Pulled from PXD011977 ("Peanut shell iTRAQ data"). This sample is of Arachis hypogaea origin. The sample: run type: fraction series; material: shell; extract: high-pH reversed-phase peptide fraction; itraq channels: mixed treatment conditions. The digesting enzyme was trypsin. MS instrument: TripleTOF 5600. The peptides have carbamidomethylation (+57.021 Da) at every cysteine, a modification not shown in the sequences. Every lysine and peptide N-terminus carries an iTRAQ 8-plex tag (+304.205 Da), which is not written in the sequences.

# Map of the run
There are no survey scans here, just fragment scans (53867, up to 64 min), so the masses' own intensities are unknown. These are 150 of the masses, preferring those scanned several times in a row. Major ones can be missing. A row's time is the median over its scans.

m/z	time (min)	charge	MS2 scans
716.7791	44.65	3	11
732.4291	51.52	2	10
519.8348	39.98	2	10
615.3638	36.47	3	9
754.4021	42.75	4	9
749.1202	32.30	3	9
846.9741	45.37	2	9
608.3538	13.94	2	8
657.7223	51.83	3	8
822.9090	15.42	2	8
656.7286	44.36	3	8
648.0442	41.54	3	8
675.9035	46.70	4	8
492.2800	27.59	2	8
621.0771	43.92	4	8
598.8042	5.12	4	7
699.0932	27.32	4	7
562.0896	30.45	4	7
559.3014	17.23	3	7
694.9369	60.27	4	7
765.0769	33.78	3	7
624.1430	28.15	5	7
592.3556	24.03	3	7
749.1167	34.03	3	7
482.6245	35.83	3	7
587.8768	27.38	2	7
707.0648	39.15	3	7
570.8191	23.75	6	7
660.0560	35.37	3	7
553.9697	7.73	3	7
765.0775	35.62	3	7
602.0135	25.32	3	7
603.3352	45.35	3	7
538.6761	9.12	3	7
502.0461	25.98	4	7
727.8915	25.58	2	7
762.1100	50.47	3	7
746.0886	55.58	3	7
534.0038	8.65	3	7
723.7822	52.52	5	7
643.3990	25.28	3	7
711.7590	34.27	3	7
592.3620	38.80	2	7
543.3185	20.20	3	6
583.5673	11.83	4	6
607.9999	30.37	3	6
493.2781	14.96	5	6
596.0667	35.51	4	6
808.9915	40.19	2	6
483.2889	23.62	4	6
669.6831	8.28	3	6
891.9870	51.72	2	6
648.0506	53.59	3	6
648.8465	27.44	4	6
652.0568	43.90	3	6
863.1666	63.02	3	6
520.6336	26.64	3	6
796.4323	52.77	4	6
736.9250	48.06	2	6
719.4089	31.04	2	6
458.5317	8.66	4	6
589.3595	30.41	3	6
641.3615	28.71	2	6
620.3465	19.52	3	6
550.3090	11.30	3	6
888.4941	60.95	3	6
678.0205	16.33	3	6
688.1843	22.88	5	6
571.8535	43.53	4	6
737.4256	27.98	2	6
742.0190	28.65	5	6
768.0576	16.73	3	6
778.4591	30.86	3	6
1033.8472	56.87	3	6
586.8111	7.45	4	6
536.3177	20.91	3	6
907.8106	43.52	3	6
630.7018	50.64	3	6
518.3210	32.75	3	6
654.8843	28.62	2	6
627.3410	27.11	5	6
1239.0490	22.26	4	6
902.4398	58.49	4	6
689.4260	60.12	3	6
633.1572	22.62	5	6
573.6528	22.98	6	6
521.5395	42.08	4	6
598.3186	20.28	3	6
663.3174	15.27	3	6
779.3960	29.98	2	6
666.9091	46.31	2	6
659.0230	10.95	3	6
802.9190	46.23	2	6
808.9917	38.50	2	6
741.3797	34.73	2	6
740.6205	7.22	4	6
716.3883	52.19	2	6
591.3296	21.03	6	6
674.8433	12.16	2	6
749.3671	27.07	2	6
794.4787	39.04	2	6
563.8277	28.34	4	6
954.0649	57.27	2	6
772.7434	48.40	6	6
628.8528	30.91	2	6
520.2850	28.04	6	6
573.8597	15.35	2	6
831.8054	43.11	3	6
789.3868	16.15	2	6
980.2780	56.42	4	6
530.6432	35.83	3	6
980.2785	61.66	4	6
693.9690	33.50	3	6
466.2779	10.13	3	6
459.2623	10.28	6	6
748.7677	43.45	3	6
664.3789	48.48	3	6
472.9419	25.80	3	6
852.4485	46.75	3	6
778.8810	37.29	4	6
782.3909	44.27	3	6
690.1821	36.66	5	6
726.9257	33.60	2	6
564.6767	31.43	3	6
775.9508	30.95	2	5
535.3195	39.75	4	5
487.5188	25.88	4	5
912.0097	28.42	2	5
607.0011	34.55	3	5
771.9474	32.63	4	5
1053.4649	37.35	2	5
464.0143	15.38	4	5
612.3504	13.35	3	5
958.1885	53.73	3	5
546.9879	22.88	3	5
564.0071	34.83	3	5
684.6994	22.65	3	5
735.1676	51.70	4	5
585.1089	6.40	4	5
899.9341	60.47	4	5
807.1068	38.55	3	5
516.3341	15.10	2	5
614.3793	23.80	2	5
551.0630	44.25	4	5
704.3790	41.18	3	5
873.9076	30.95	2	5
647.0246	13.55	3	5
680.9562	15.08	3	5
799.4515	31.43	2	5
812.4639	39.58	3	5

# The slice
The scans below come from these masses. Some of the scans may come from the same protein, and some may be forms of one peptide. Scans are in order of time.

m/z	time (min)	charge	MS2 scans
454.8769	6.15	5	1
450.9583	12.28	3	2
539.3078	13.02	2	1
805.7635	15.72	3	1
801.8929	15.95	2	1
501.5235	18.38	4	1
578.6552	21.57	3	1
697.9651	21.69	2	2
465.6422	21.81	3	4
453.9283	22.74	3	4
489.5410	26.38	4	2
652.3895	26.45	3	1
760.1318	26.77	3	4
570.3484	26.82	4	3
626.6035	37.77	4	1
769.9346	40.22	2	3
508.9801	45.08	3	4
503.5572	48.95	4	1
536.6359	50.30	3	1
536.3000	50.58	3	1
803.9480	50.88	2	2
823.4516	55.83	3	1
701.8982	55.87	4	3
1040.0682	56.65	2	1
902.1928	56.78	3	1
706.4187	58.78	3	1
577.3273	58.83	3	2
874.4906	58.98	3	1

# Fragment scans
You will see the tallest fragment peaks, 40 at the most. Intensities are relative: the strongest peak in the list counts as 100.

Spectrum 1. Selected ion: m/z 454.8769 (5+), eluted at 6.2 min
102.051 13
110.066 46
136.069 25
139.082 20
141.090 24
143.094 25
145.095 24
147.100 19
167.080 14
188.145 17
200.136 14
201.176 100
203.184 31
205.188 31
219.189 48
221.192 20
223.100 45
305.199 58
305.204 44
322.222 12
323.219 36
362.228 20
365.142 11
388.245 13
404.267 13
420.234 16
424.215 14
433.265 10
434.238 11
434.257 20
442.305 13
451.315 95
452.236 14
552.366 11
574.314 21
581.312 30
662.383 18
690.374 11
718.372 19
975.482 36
Candidate: EFHEQPSEVKK - 0.70 / something else - 0.30
Source protein: Fe2OG dioxygenase domain-containing protein (Ahy_B02g058515, A0A445AEU4), if the peptide is right
Peaks accounted for: [(451.315, "y1 +K"), (442.305, "y2(2+) +K"), (434.257, "b1 +E"), (581.312, "b2 +F"), (718.372, "b3 +H"), (424.215, "b4(2+) +E"), (975.482, "b5 +Q"), (690.374, "a3")]

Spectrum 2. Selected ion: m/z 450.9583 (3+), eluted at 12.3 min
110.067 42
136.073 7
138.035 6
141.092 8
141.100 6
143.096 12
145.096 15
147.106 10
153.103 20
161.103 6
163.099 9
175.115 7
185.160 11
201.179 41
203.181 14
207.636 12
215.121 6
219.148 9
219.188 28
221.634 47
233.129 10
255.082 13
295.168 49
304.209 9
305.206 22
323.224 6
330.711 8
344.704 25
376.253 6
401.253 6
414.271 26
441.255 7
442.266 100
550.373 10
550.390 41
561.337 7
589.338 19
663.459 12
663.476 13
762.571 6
Candidate: APTNLVK - 0.30 / something else - 0.70
Source protein: Ubiquitin-like protease family profile domain-containing protein (Ahy_B07g087728, A0A444YCV1), if the peptide is right
Peaks accounted for: [(550.390, "y2 +VK"), (663.476, "y3 +L"), (376.253, "b1 +A")]

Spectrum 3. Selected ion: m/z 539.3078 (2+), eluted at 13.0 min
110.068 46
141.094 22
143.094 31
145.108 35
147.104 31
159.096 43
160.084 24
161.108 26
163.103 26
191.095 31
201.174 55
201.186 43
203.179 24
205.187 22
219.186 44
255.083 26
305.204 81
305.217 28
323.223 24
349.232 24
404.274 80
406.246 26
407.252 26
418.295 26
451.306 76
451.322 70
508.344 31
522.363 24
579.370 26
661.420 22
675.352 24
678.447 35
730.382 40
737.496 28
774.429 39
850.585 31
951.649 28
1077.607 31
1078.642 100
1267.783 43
Candidate: no peptide assigned

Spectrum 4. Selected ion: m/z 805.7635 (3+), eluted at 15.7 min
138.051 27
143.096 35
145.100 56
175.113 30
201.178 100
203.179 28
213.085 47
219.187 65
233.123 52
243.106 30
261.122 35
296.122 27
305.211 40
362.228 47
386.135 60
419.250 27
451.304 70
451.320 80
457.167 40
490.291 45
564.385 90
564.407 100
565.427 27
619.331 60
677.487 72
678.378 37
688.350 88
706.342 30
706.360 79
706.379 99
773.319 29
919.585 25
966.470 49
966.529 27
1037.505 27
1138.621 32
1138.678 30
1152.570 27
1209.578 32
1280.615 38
Candidate: GGAESPYADGATDGNAIIK - 0.99
Source protein: Pantothenate kinase 2 (Ahy_B10g105304, A0A444X7N7)
Peaks accounted for: [(451.320, "y1 +K"), (564.407, "y2 +I"), (677.487, "y3 +I"), (919.585, "y6 +GNA"), (362.228, "b1 +G"), (419.250, "b2 +G"), (490.291, "b3 +A"), (619.331, "b4 +E"), (706.360, "b5 +S"), (966.470, "b7 +PY"), (1037.505, "b8 +A"), (1152.570, "b9 +D"), (1209.578, "b10 +G"), (1280.615, "b11 +A"), (688.350, "b5-H2O"), (261.122, "int PY"), (305.211, "intact tag")]

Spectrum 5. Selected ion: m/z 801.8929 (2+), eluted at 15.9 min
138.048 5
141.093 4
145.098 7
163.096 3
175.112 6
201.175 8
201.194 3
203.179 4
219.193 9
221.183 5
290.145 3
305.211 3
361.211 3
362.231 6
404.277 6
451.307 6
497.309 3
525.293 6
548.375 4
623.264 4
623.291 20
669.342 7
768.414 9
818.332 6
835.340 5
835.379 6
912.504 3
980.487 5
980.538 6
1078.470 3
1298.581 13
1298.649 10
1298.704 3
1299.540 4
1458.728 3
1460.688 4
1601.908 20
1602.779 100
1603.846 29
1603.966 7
Candidate: GYGSVPDGFEDR - 0.90
Source protein: Glycosyltransferase (Ahy_B03g068286, A0A445A982)
Peaks accounted for: [(290.145, "y2 +DR"), (623.264, "y5 +GFE"), (835.340, "y7 +PD"), (1078.470, "y10 +GSV"), (362.231, "b1 +G"), (525.293, "b2 +Y"), (669.342, "b4 +GS"), (768.414, "b5 +V"), (980.487, "b7 +PD"), (818.332, "y7-NH3"), (305.211, "intact tag")]

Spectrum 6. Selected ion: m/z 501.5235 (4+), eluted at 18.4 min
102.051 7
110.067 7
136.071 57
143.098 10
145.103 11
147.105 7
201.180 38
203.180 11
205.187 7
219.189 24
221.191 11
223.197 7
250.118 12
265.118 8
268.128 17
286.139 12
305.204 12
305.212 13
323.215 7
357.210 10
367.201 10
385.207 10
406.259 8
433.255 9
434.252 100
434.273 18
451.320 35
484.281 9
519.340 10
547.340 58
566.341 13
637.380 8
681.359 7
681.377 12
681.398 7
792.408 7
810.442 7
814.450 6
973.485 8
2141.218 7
Candidate: EIPSTVVYEDDK - 0.99
Source protein: HIT domain-containing protein (Ahy_B06g083784, A0A444YQD7)
Peaks accounted for: [(451.320, "y1 +K"), (566.341, "y2 +D"), (681.377, "y3 +D"), (973.485, "y5 +YE"), (434.252, "b1 +E"), (547.340, "b2 +I"), (792.408, "y4-H2O"), (814.450, "b5-H2O"), (406.259, "a1"), (519.340, "a2"), (268.128, "int PST-H2O"), (286.139, "int PST"), (385.207, "int PSTV"), (484.281, "int PSTVV"), (305.212, "intact tag")]

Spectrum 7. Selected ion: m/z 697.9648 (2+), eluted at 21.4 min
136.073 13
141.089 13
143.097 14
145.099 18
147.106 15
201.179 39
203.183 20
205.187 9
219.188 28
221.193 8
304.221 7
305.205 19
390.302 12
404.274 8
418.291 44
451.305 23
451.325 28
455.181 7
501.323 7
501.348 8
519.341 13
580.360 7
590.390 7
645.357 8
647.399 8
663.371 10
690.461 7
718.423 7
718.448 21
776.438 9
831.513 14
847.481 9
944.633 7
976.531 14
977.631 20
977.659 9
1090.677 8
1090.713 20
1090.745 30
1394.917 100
Candidate: ITAGALLK - 0.99
Source protein: DUF3700 domain-containing protein (Ahy_A04g021262, A0A445DK59)
Peaks accounted for: [(451.325, "y1 +K"), (977.631, "y7"), (418.291, "b1 +I"), (519.341, "b2 +T"), (590.390, "b3 +A"), (647.399, "b4 +G"), (718.448, "b5 +A"), (831.513, "b6 +L"), (390.302, "a1"), (1394.917, "precursor")]

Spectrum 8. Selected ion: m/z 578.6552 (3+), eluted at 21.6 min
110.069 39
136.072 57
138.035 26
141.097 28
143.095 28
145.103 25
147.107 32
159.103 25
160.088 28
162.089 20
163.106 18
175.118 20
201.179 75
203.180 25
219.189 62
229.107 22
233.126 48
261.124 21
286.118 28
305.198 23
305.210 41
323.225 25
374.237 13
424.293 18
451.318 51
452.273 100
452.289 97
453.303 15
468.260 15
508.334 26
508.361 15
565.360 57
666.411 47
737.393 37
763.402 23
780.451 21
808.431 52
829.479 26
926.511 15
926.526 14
Candidate: FPMGAPYTGGK - 0.99
Source protein: Pantothenate kinase 2 (Ahy_B10g105304, A0A444X7N7)
Peaks accounted for: [(451.318, "y1 +K"), (508.334, "y2 +G"), (565.360, "y3 +G"), (666.411, "y4 +T"), (829.479, "y5 +Y"), (926.526, "y6 +P"), (452.273, "b1 +F"), (737.393, "b4 +PMG"), (808.431, "b5 +A"), (305.210, "intact tag")]

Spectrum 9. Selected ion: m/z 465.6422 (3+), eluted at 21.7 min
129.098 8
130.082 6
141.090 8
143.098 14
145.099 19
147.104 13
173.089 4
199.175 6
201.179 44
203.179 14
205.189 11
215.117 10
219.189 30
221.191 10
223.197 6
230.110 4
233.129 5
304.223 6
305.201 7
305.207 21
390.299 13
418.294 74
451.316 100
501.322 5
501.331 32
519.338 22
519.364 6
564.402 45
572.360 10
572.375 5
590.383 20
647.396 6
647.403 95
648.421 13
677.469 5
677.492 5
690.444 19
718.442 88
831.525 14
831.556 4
Same neutral mass as scan 7, at another charge and at about the same time. The peaks in common include that scan's b1, b2, b3, b4, b5, b6 and y1.
Candidate: ITAGALLK - 0.99
Source protein: DUF3700 domain-containing protein (Ahy_A04g021262, A0A445DK59)
Peaks accounted for: [(451.316, "y1 +K"), (564.402, "y2 +L"), (677.492, "y3 +L"), (418.294, "b1 +I"), (519.338, "b2 +T"), (590.383, "b3 +A"), (647.403, "b4 +G"), (718.442, "b5 +A"), (831.525, "b6 +L"), (501.331, "b2-H2O"), (572.375, "b3-H2O"), (390.299, "a1"), (690.444, "a5")]

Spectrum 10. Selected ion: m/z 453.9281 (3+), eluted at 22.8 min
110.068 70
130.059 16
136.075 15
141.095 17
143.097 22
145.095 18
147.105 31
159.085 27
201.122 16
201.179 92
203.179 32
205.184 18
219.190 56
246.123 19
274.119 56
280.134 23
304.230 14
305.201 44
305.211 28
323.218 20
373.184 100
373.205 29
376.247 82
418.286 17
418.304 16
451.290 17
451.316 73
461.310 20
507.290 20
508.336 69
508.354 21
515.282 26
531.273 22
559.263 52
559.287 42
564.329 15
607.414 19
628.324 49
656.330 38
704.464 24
Candidate: unidentified

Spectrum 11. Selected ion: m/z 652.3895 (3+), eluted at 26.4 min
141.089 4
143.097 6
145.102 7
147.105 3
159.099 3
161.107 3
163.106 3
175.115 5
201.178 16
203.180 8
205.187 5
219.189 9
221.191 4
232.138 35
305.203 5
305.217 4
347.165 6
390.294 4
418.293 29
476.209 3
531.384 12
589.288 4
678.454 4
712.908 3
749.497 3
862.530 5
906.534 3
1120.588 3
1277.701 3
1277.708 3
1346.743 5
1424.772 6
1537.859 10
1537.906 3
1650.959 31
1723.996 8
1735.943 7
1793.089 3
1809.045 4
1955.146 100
Candidate: LIFAGKQLEDGR - 0.99
Source protein: Polyubiquitin (Ahy_A03g015035, A0A445A4C5)
Peaks accounted for: [(175.115, "y1 +R"), (232.138, "y2 +G"), (347.165, "y3 +D"), (476.209, "y4 +E"), (589.288, "y5 +L"), (1277.708, "y9"), (1424.772, "y10 +F"), (1537.859, "y11 +I"), (418.293, "b1 +L"), (531.384, "b2 +I"), (678.454, "b3 +F"), (749.497, "b4 +A"), (1723.996, "b10"), (862.530, "b10(2+)"), (1955.146, "precursor")]

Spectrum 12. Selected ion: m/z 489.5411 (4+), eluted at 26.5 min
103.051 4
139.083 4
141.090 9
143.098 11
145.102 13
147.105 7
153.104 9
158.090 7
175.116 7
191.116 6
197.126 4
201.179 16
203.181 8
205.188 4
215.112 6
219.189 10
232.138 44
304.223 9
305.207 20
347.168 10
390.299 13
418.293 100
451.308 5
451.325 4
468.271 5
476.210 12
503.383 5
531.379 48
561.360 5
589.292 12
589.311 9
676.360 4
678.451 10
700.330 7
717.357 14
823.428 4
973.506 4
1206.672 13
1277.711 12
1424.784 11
Same neutral mass as scan 11, in a different charge state and at about the same time. The peaks in common include scan 11's b3, y1, y2, y3, y4, y5, y9 and y10.
Candidate: LIFAGKQLEDGR - 0.99
Source protein: Polyubiquitin (Ahy_A03g015035, A0A445A4C5)
Peaks accounted for: [(175.116, "y1 +R"), (232.138, "y2 +G"), (347.168, "y3 +D"), (476.210, "y4 +E"), (589.292, "y5 +L"), (717.357, "y6 +Q"), (1206.672, "y8 +GK"), (1277.711, "y9 +A"), (1424.784, "y10 +F"), (418.293, "b1 +L"), (531.379, "b2 +I"), (678.451, "b3 +F"), (158.090, "y1-NH3"), (215.112, "y2-NH3"), (700.330, "y6-NH3"), (390.299, "a1"), (503.383, "a2")]

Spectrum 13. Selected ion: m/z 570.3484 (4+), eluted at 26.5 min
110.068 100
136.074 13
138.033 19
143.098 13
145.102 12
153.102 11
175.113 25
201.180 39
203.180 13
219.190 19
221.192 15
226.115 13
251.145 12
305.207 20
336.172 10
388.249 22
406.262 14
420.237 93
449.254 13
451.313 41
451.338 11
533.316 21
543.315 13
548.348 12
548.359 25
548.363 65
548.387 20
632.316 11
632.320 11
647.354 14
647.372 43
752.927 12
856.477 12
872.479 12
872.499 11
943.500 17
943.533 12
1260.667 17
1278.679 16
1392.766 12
Candidate: DINPQAPTHILIIPK - 0.99
Source protein: HIT domain-containing protein (Ahy_A07g034535, A0A445CC42)
Peaks accounted for: [(451.313, "y1 +K"), (548.363, "y2 +P"), (420.237, "b1 +D"), (533.316, "b2 +I"), (647.372, "b3 +N"), (872.479, "b5 +PQ"), (943.500, "b6 +A"), (1278.679, "b9 +PTH"), (752.927, "b11(2+) +IL"), (1260.667, "b9-H2O"), (632.316, "int PQAPTH"), (110.068, "H immonium")]

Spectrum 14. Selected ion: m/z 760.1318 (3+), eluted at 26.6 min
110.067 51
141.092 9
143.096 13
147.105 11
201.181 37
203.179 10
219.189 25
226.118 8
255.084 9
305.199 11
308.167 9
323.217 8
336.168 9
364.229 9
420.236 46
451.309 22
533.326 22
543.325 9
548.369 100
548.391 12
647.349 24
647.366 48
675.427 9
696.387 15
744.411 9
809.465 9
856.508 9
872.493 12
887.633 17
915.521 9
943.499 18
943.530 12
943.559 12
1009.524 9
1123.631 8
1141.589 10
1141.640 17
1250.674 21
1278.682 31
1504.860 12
Same neutral mass as scan 13, in a different charge state and at about the same time. Recurring here: that scan's b1, b2, b3, b5, b9, y1 and y2.
Candidate: DINPQAPTHILIIPK - 0.99
Source protein: HIT domain-containing protein (Ahy_A07g034535, A0A445CC42)
Peaks accounted for: [(451.309, "y1 +K"), (548.369, "y2 +P"), (887.633, "y5 +LII"), (420.236, "b1 +D"), (533.326, "b2 +I"), (647.366, "b3 +N"), (744.411, "b4 +P"), (872.493, "b5 +Q"), (943.530, "b6 +A"), (1278.682, "b9 +PTH"), (696.387, "b10(2+) +I"), (1504.860, "b11 +L"), (809.465, "b12(2+) +I"), (915.521, "a6"), (226.118, "int PQ"), (336.168, "int PTH")]

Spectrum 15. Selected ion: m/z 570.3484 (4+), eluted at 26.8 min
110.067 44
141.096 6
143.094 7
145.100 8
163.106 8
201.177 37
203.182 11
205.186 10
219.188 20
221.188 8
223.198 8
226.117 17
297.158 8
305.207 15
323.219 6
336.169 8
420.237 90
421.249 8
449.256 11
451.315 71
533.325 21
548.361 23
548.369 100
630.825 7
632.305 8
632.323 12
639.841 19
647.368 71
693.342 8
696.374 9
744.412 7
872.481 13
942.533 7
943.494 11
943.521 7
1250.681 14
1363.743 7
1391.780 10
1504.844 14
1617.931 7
The same precursor as scan 13 and at about the same time. Recurring here: that scan's b1, b2, b3, b5, b6, y1 and y2.
Candidate: DINPQAPTHILIIPK - 0.99
Source protein: HIT domain-containing protein (Ahy_A07g034535, A0A445CC42)
Peaks accounted for: [(451.315, "y1 +K"), (548.369, "y2 +P"), (420.237, "b1 +D"), (533.325, "b2 +I"), (647.368, "b3 +N"), (744.412, "b4 +P"), (872.481, "b5 +Q"), (943.521, "b6 +A"), (639.841, "b9(2+) +PTH"), (1391.780, "b10 +I"), (696.374, "b10(2+)"), (1504.844, "b11 +L"), (1617.931, "b12 +I"), (630.825, "b9-H2O(2+)"), (226.117, "int PQ"), (297.158, "int PQA"), (336.169, "int PTH")]

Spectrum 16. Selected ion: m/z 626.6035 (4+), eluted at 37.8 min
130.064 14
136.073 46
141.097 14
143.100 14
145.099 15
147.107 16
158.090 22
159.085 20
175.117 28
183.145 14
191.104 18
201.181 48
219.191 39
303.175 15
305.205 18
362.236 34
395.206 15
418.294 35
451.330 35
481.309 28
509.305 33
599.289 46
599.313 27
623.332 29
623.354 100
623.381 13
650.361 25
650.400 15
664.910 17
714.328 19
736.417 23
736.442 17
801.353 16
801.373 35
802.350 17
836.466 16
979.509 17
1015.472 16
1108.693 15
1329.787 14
Candidate: LKEEYGIEPWTFVQR - 0.70 / something else - 0.30
Source protein: Lysine-specific demethylase (Ahy_B09g099680, A0A444XUG9), if the peptide is right
Peaks accounted for: [(175.117, "y1 +R"), (303.175, "y2 +Q"), (650.361, "y5 +TFV"), (418.294, "b1 +L"), (1108.693, "b4 +KEE"), (158.090, "y1-NH3"), (481.309, "b3-H2O(2+)"), (136.073, "Y immonium")]

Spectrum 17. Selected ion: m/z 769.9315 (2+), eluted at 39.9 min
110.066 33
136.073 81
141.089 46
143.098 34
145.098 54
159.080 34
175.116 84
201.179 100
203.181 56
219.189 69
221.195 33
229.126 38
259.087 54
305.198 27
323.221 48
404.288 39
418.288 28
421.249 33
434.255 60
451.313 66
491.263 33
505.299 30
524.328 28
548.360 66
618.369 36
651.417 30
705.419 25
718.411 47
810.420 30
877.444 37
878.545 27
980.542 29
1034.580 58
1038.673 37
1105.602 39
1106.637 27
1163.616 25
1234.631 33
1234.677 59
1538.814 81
Candidate: EAAAAALSEFVR - 0.90
Source protein: Condensin complex subunit 1 C-terminal domain-containing protein (Ahy_B06g082747, A0A444YNU7)
Peaks accounted for: [(175.116, "y1 +R"), (421.249, "y3 +FV"), (1034.580, "y10"), (1105.602, "y11 +A"), (434.255, "b1 +E"), (505.299, "b2 +A"), (718.411, "b5 +AAA")]

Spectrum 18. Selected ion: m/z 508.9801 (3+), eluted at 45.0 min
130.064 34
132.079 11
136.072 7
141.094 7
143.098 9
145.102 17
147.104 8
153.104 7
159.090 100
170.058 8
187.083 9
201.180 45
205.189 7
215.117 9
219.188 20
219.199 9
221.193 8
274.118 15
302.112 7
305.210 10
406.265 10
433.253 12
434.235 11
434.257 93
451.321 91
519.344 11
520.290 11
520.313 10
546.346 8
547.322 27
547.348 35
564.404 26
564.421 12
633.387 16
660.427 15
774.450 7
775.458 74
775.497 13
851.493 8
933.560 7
Candidate: ELLDWLK - 0.90
Peaks accounted for: [(451.321, "y1 +K"), (564.404, "y2 +L"), (433.253, "y4(2+) +DW"), (546.346, "y6(2+) +LL"), (434.257, "b1 +E"), (547.348, "b2 +L"), (660.427, "b3 +L"), (775.458, "b4 +D"), (406.265, "a1"), (519.344, "a2"), (274.118, "int DW-CO"), (302.112, "int DW"), (159.090, "W immonium")]

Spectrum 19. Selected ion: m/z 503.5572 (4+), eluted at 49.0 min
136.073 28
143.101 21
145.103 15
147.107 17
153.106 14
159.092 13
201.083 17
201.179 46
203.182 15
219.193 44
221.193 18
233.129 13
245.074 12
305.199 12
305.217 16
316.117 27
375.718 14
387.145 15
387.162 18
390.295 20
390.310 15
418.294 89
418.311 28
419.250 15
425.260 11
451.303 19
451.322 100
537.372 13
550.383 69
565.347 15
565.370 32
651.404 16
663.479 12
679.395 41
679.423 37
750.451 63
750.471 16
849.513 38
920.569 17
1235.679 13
Candidate: LFNAVAAEDLIVK - 0.99
Source protein: Thiamine biosynthetic enzyme (Q06H36)
Peaks accounted for: [(451.322, "y1 +K"), (550.383, "y2 +V"), (663.479, "y3 +I"), (418.294, "b1 +L"), (565.370, "b2 +F"), (679.395, "b3 +N"), (750.451, "b4 +A"), (849.513, "b5 +V"), (920.569, "b6 +A"), (1235.679, "b9 +AED"), (390.295, "a1"), (537.372, "a2"), (651.404, "a3"), (316.117, "int AED"), (305.217, "intact tag")]

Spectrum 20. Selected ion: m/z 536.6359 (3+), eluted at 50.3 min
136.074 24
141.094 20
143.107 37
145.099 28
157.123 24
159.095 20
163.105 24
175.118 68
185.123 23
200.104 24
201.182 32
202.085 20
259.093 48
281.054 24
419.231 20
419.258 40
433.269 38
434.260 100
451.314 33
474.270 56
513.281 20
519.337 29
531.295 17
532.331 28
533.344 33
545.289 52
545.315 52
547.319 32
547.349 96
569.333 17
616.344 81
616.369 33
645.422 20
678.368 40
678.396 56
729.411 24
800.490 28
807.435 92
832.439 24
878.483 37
Candidate: ELMEALAAGLER picked at isotope +1 - 0.99
Source protein: Glycosyltransferase (Ahy_B03g068286, A0A445A982)
Peaks accounted for: [(175.118, "y1 +R"), (474.270, "y4 +GLE"), (545.315, "y5 +A"), (616.344, "y6 +A"), (729.411, "y7 +L"), (434.260, "b1 +E"), (547.349, "b2 +L"), (678.368, "b3 +M"), (807.435, "b4 +E"), (878.483, "b5 +A"), (519.337, "a2"), (200.104, "int AAG")]

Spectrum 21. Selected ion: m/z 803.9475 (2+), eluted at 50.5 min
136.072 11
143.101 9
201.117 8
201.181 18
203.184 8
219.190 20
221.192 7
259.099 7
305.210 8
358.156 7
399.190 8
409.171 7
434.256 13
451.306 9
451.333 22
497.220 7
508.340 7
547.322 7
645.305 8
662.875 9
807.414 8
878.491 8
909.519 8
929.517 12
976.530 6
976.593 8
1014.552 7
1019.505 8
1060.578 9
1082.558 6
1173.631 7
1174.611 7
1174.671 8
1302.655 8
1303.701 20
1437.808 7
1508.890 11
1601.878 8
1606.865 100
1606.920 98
Candidate: ELMEALAAGLER - 0.90
Source protein: Glycosyltransferase (Ahy_B03g068286, A0A445A982)
Peaks accounted for: [(929.517, "y9"), (1173.631, "y11 +LM"), (434.256, "b1 +E"), (807.414, "b4 +LME"), (1303.701, "b10")]

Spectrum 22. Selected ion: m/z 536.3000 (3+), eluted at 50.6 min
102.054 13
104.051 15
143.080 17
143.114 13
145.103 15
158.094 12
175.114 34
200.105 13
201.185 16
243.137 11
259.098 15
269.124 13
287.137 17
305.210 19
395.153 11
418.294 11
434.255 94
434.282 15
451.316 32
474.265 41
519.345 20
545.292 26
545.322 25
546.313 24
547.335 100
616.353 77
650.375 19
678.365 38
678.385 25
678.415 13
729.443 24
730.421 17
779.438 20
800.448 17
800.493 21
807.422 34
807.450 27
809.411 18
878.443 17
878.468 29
Candidate: ELMEALAAGLER - 0.99
Source protein: Glycosyltransferase (Ahy_B03g068286, A0A445A982)
Peaks accounted for: [(474.265, "y4"), (616.353, "y6 +AA"), (800.448, "y8 +AL"), (434.255, "b1 +E"), (547.335, "b2 +L"), (678.385, "b3 +M"), (807.422, "b4 +E"), (878.468, "b5 +A"), (158.094, "y1-NH3"), (287.137, "y2-NH3"), (519.345, "a2"), (650.375, "a3"), (143.080, "int AA"), (200.105, "int AAG"), (102.054, "E immonium"), (104.051, "M immonium")]

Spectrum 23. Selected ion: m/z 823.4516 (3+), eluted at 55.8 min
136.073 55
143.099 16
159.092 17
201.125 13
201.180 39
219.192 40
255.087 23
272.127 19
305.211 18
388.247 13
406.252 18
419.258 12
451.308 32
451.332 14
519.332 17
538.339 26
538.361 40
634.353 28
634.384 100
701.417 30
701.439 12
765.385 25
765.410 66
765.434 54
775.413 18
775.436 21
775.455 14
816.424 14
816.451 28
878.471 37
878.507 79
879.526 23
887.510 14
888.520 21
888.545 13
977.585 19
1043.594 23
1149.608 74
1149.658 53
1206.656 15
Candidate: TIDMLVGDIYGGLDYSK - 0.90
Source protein: Pantothenate kinase 2 (Ahy_B10g105304, A0A444X7N7)
Peaks accounted for: [(451.332, "y1 +K"), (538.361, "y2 +S"), (701.417, "y3 +Y"), (816.451, "y4 +D"), (1043.594, "y7 +GGL"), (1206.656, "y8 +Y"), (634.384, "b3 +TID"), (765.410, "b4 +M"), (878.507, "b5 +L"), (977.585, "b6 +V"), (1149.608, "b8 +GD"), (272.127, "int VGD"), (136.073, "Y immonium")]

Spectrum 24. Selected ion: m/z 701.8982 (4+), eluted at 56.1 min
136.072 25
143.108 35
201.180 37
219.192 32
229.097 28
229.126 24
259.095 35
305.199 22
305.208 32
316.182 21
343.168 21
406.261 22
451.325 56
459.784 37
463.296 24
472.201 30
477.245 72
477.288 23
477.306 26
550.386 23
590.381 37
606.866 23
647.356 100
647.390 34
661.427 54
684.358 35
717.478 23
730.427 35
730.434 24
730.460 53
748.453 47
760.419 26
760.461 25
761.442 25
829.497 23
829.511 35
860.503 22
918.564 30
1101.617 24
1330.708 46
Candidate: TALASVAQTTIIPMQDVLGLGSSAR - 0.90
Source protein: 4-alpha-glucanotransferase (Ahy_A10g048682, A0A445B5M7)
Peaks accounted for: [(477.245, "y5"), (647.356, "y7 +GL"), (760.419, "y8 +L"), (1330.708, "y13"), (406.261, "b1 +T"), (477.306, "b2 +A"), (590.381, "b3 +L"), (661.427, "b4 +A"), (748.453, "b5 +S"), (918.564, "b7 +VA"), (229.126, "y2-NH3"), (730.434, "b5-H2O"), (829.511, "b6-H2O")]

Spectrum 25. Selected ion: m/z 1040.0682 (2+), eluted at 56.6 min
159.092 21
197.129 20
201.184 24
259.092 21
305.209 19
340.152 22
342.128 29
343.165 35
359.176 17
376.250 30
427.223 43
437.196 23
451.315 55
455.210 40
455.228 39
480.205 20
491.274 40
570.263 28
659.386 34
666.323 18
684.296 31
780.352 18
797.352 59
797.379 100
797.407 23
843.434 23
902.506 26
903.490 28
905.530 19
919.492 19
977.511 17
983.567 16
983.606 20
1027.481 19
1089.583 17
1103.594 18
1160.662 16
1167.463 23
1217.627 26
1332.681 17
Candidate: ADWELALVETASNLSR - 0.90
Source protein: L-ascorbate peroxidase (Ahy_A08g040890, A0A445C0Z0)
Peaks accounted for: [(1089.583, "y10"), (376.250, "b1 +A"), (491.274, "b2 +D"), (919.492, "b5 +WEL"), (1103.594, "b7 +AL"), (843.434, "y15-H2O(2+)"), (159.092, "W immonium"), (305.209, "intact tag")]

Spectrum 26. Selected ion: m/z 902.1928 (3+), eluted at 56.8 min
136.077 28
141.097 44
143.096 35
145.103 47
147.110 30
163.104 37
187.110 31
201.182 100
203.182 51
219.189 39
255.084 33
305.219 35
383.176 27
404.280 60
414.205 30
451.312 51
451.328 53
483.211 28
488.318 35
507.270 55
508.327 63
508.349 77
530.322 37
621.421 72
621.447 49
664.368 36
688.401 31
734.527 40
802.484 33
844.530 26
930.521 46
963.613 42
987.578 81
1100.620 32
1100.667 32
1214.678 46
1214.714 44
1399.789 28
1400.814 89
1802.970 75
Candidate: PQTGIEGLNIAEDVTQLIGK - 0.90
Source protein: Cysteine synthase (Ahy_B03g063103, A0A444ZW85)
Peaks accounted for: [(451.312, "y1 +K"), (508.349, "y2 +G"), (621.421, "y3 +I"), (963.613, "y6 +TQL"), (530.322, "b2 +PQ"), (688.401, "b4 +TG"), (930.521, "b6 +IE"), (1100.620, "b8 +GL"), (1214.678, "b9 +N")]

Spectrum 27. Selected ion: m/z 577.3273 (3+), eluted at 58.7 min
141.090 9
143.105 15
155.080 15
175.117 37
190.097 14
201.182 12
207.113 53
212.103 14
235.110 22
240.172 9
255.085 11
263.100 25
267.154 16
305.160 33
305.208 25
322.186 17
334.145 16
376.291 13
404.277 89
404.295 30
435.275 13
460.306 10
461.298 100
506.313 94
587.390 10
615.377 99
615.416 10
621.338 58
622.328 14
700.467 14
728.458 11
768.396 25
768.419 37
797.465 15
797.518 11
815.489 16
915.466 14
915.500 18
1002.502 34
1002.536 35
Candidate: VGPGISFFDAIFR - 0.99
Source protein: 4-alpha-glucanotransferase (Ahy_A10g048682, A0A445B5M7)
Peaks accounted for: [(175.117, "y1 +R"), (322.186, "y2 +F"), (435.275, "y3 +I"), (506.313, "y4 +A"), (621.338, "y5 +D"), (768.396, "y6 +F"), (915.466, "y7 +F"), (1002.502, "y8 +S"), (404.277, "b1 +V"), (461.298, "b2 +G"), (615.377, "b4 +PG"), (728.458, "b5 +I"), (815.489, "b6 +S"), (305.160, "y2-NH3"), (376.291, "a1"), (700.467, "a5"), (155.080, "int GP"), (212.103, "int GPG"), (263.100, "int FD")]

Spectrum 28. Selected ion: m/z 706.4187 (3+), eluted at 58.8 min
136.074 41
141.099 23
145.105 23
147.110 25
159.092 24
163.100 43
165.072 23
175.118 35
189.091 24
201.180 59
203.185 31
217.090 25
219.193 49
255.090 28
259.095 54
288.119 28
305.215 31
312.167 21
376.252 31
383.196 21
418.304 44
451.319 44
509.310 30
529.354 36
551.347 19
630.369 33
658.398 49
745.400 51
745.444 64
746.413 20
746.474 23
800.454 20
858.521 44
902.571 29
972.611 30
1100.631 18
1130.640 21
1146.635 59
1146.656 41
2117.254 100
Candidate: LRENLSELLSEALGLR - 0.90
Source protein: Fe2OG dioxygenase domain-containing protein (Ahy_B02g058515, A0A445AEU4)
Peaks accounted for: [(175.118, "y1 +R"), (529.354, "y5"), (658.398, "y6 +E"), (745.444, "y7 +S"), (858.521, "y8 +L"), (1100.631, "y10 +EL"), (418.304, "b1 +L"), (509.310, "b6(2+)"), (1146.635, "b7 +E"), (630.369, "b8(2+) +L"), (800.454, "b4-NH3"), (2117.254, "precursor"), (305.215, "intact tag")]

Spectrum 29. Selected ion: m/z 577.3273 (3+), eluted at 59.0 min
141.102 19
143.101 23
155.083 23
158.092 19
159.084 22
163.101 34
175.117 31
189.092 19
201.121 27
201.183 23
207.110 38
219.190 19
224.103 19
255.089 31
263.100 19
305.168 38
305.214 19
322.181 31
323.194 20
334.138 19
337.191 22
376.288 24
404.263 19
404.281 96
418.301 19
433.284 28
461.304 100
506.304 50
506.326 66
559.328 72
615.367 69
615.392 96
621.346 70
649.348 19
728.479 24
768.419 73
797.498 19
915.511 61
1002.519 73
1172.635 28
The same precursor as scan 27 and at about the same time. Recurring here: that scan's b1, b2, b4, y1, y4, y5 and y8.
Candidate: VGPGISFFDAIFR - 0.99
Source protein: 4-alpha-glucanotransferase (Ahy_A10g048682, A0A445B5M7)
Peaks accounted for: [(175.117, "y1 +R"), (506.304, "y4 +AIF"), (621.346, "y5 +D"), (768.419, "y6 +F"), (1002.519, "y8 +SF"), (404.281, "b1 +V"), (461.304, "b2 +G"), (615.367, "b4 +PG"), (158.092, "y1-NH3"), (797.498, "b6-H2O"), (376.288, "a1"), (155.083, "int GP"), (334.138, "int FDA"), (305.214, "intact tag")]

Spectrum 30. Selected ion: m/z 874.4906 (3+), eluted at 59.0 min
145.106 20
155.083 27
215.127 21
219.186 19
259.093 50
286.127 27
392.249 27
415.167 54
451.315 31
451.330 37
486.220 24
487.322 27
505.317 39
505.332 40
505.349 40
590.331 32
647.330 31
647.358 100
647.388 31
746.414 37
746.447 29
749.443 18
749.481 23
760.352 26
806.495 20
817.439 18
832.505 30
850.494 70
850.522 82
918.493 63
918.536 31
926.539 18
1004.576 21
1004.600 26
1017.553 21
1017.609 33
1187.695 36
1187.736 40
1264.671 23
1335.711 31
Candidate: SLPFTPGMEAVGIVTAVGSGLTGR - 0.99
Source protein: Probable quinone oxidoreductase (Ahy_A08g040710, A0A445C0E7)
Peaks accounted for: [(590.331, "y6"), (647.358, "y7 +G"), (746.414, "y8 +V"), (817.439, "y9 +A"), (918.493, "y10 +T"), (1017.553, "y11 +V"), (1187.695, "y13 +GI"), (392.249, "b1 +S"), (505.332, "b2 +L"), (749.443, "b4 +PF"), (850.494, "b5 +T"), (1004.576, "b7 +PG"), (1264.671, "b9 +ME"), (1335.711, "b10 +A"), (215.127, "y4-NH3(2+)"), (487.322, "b2-H2O"), (832.505, "b5-H2O"), (155.083, "int PG"), (415.167, "int PGME")]

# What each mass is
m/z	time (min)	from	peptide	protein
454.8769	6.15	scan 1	EFHEQPSEVKK (uncertain)	Fe2OG dioxygenase domain-containing protein (A0A445AEU4), if the peptide is right
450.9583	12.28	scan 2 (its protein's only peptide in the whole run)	APTNLVK (only a guess)	Ubiquitin-like protease family profile domain-containing protein (A0A444YCV1), if the peptide is right (rests on one peptide)
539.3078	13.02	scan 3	unlabelled	-
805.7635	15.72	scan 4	GGAESPYADGATDGNAIIK	Pantothenate kinase 2 (A0A444X7N7)
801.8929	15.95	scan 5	GYGSVPDGFEDR	Glycosyltransferase (A0A445A982)
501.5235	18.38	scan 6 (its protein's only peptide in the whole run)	EIPSTVVYEDDK	HIT domain-containing protein (A0A444YQD7) (rests on one peptide)
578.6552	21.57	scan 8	FPMGAPYTGGK	Pantothenate kinase 2 (A0A444X7N7)
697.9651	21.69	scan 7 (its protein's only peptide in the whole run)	ITAGALLK	DUF3700 domain-containing protein (A0A445DK59) (rests on one peptide)
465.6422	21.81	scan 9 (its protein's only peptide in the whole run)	ITAGALLK	DUF3700 domain-containing protein (A0A445DK59) (rests on one peptide)
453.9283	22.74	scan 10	unlabelled	-
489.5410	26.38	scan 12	LIFAGKQLEDGR	Polyubiquitin (A0A445A4C5)
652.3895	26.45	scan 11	LIFAGKQLEDGR	Polyubiquitin (A0A445A4C5)
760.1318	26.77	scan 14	DINPQAPTHILIIPK	HIT domain-containing protein (A0A445CC42)
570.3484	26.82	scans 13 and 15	DINPQAPTHILIIPK	HIT domain-containing protein (A0A445CC42)
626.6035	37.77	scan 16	LKEEYGIEPWTFVQR (uncertain)	Lysine-specific demethylase (A0A444XUG9), if the peptide is right
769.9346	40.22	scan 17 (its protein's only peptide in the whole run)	EAAAAALSEFVR	Condensin complex subunit 1 C-terminal domain-containing protein (A0A444YNU7) (rests on one peptide)
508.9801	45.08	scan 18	ELLDWLK	-
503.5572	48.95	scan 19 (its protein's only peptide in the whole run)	LFNAVAAEDLIVK	Thiamine biosynthetic enzyme (Q06H36) (rests on one peptide)
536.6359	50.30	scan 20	ELMEALAAGLER picked at isotope +1	Glycosyltransferase (A0A445A982)
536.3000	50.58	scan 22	ELMEALAAGLER	Glycosyltransferase (A0A445A982)
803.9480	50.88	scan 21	ELMEALAAGLER	Glycosyltransferase (A0A445A982)
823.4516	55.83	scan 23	TIDMLVGDIYGGLDYSK	Pantothenate kinase 2 (A0A444X7N7)
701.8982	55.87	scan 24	TALASVAQTTIIPMQDVLGLGSSAR	4-alpha-glucanotransferase (A0A445B5M7)
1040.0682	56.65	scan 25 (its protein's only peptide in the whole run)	ADWELALVETASNLSR	L-ascorbate peroxidase (A0A445C0Z0) (rests on one peptide)
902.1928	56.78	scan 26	PQTGIEGLNIAEDVTQLIGK	Cysteine synthase (A0A444ZW85)
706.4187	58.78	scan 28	LRENLSELLSEALGLR	Fe2OG dioxygenase domain-containing protein (A0A445AEU4)
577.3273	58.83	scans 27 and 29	VGPGISFFDAIFR	4-alpha-glucanotransferase (A0A445B5M7)
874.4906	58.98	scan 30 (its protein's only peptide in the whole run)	SLPFTPGMEAVGIVTAVGSGLTGR	Probable quinone oxidoreductase (A0A445C0E7) (rests on one peptide)

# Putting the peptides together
- Scans 4, 8 and 23: 3 peptides of Pantothenate kinase 2 (Ahy_B10g105304, A0A444X7N7). These scans cover residues 172-190, 316-332 and 456-466 of its 942 residues.
- Scans 5, 20, 21 and 22: 2 peptides of Glycosyltransferase (Ahy_B03g068286, A0A445A982). These scans cover residues 298-309 and 330-341 of its 475 residues.
- Scans 24, 27 and 29: 2 peptides of 4-alpha-glucanotransferase (Ahy_A10g048682, A0A445B5M7). These scans cover residues 398-410 and 511-535 of its 576 residues.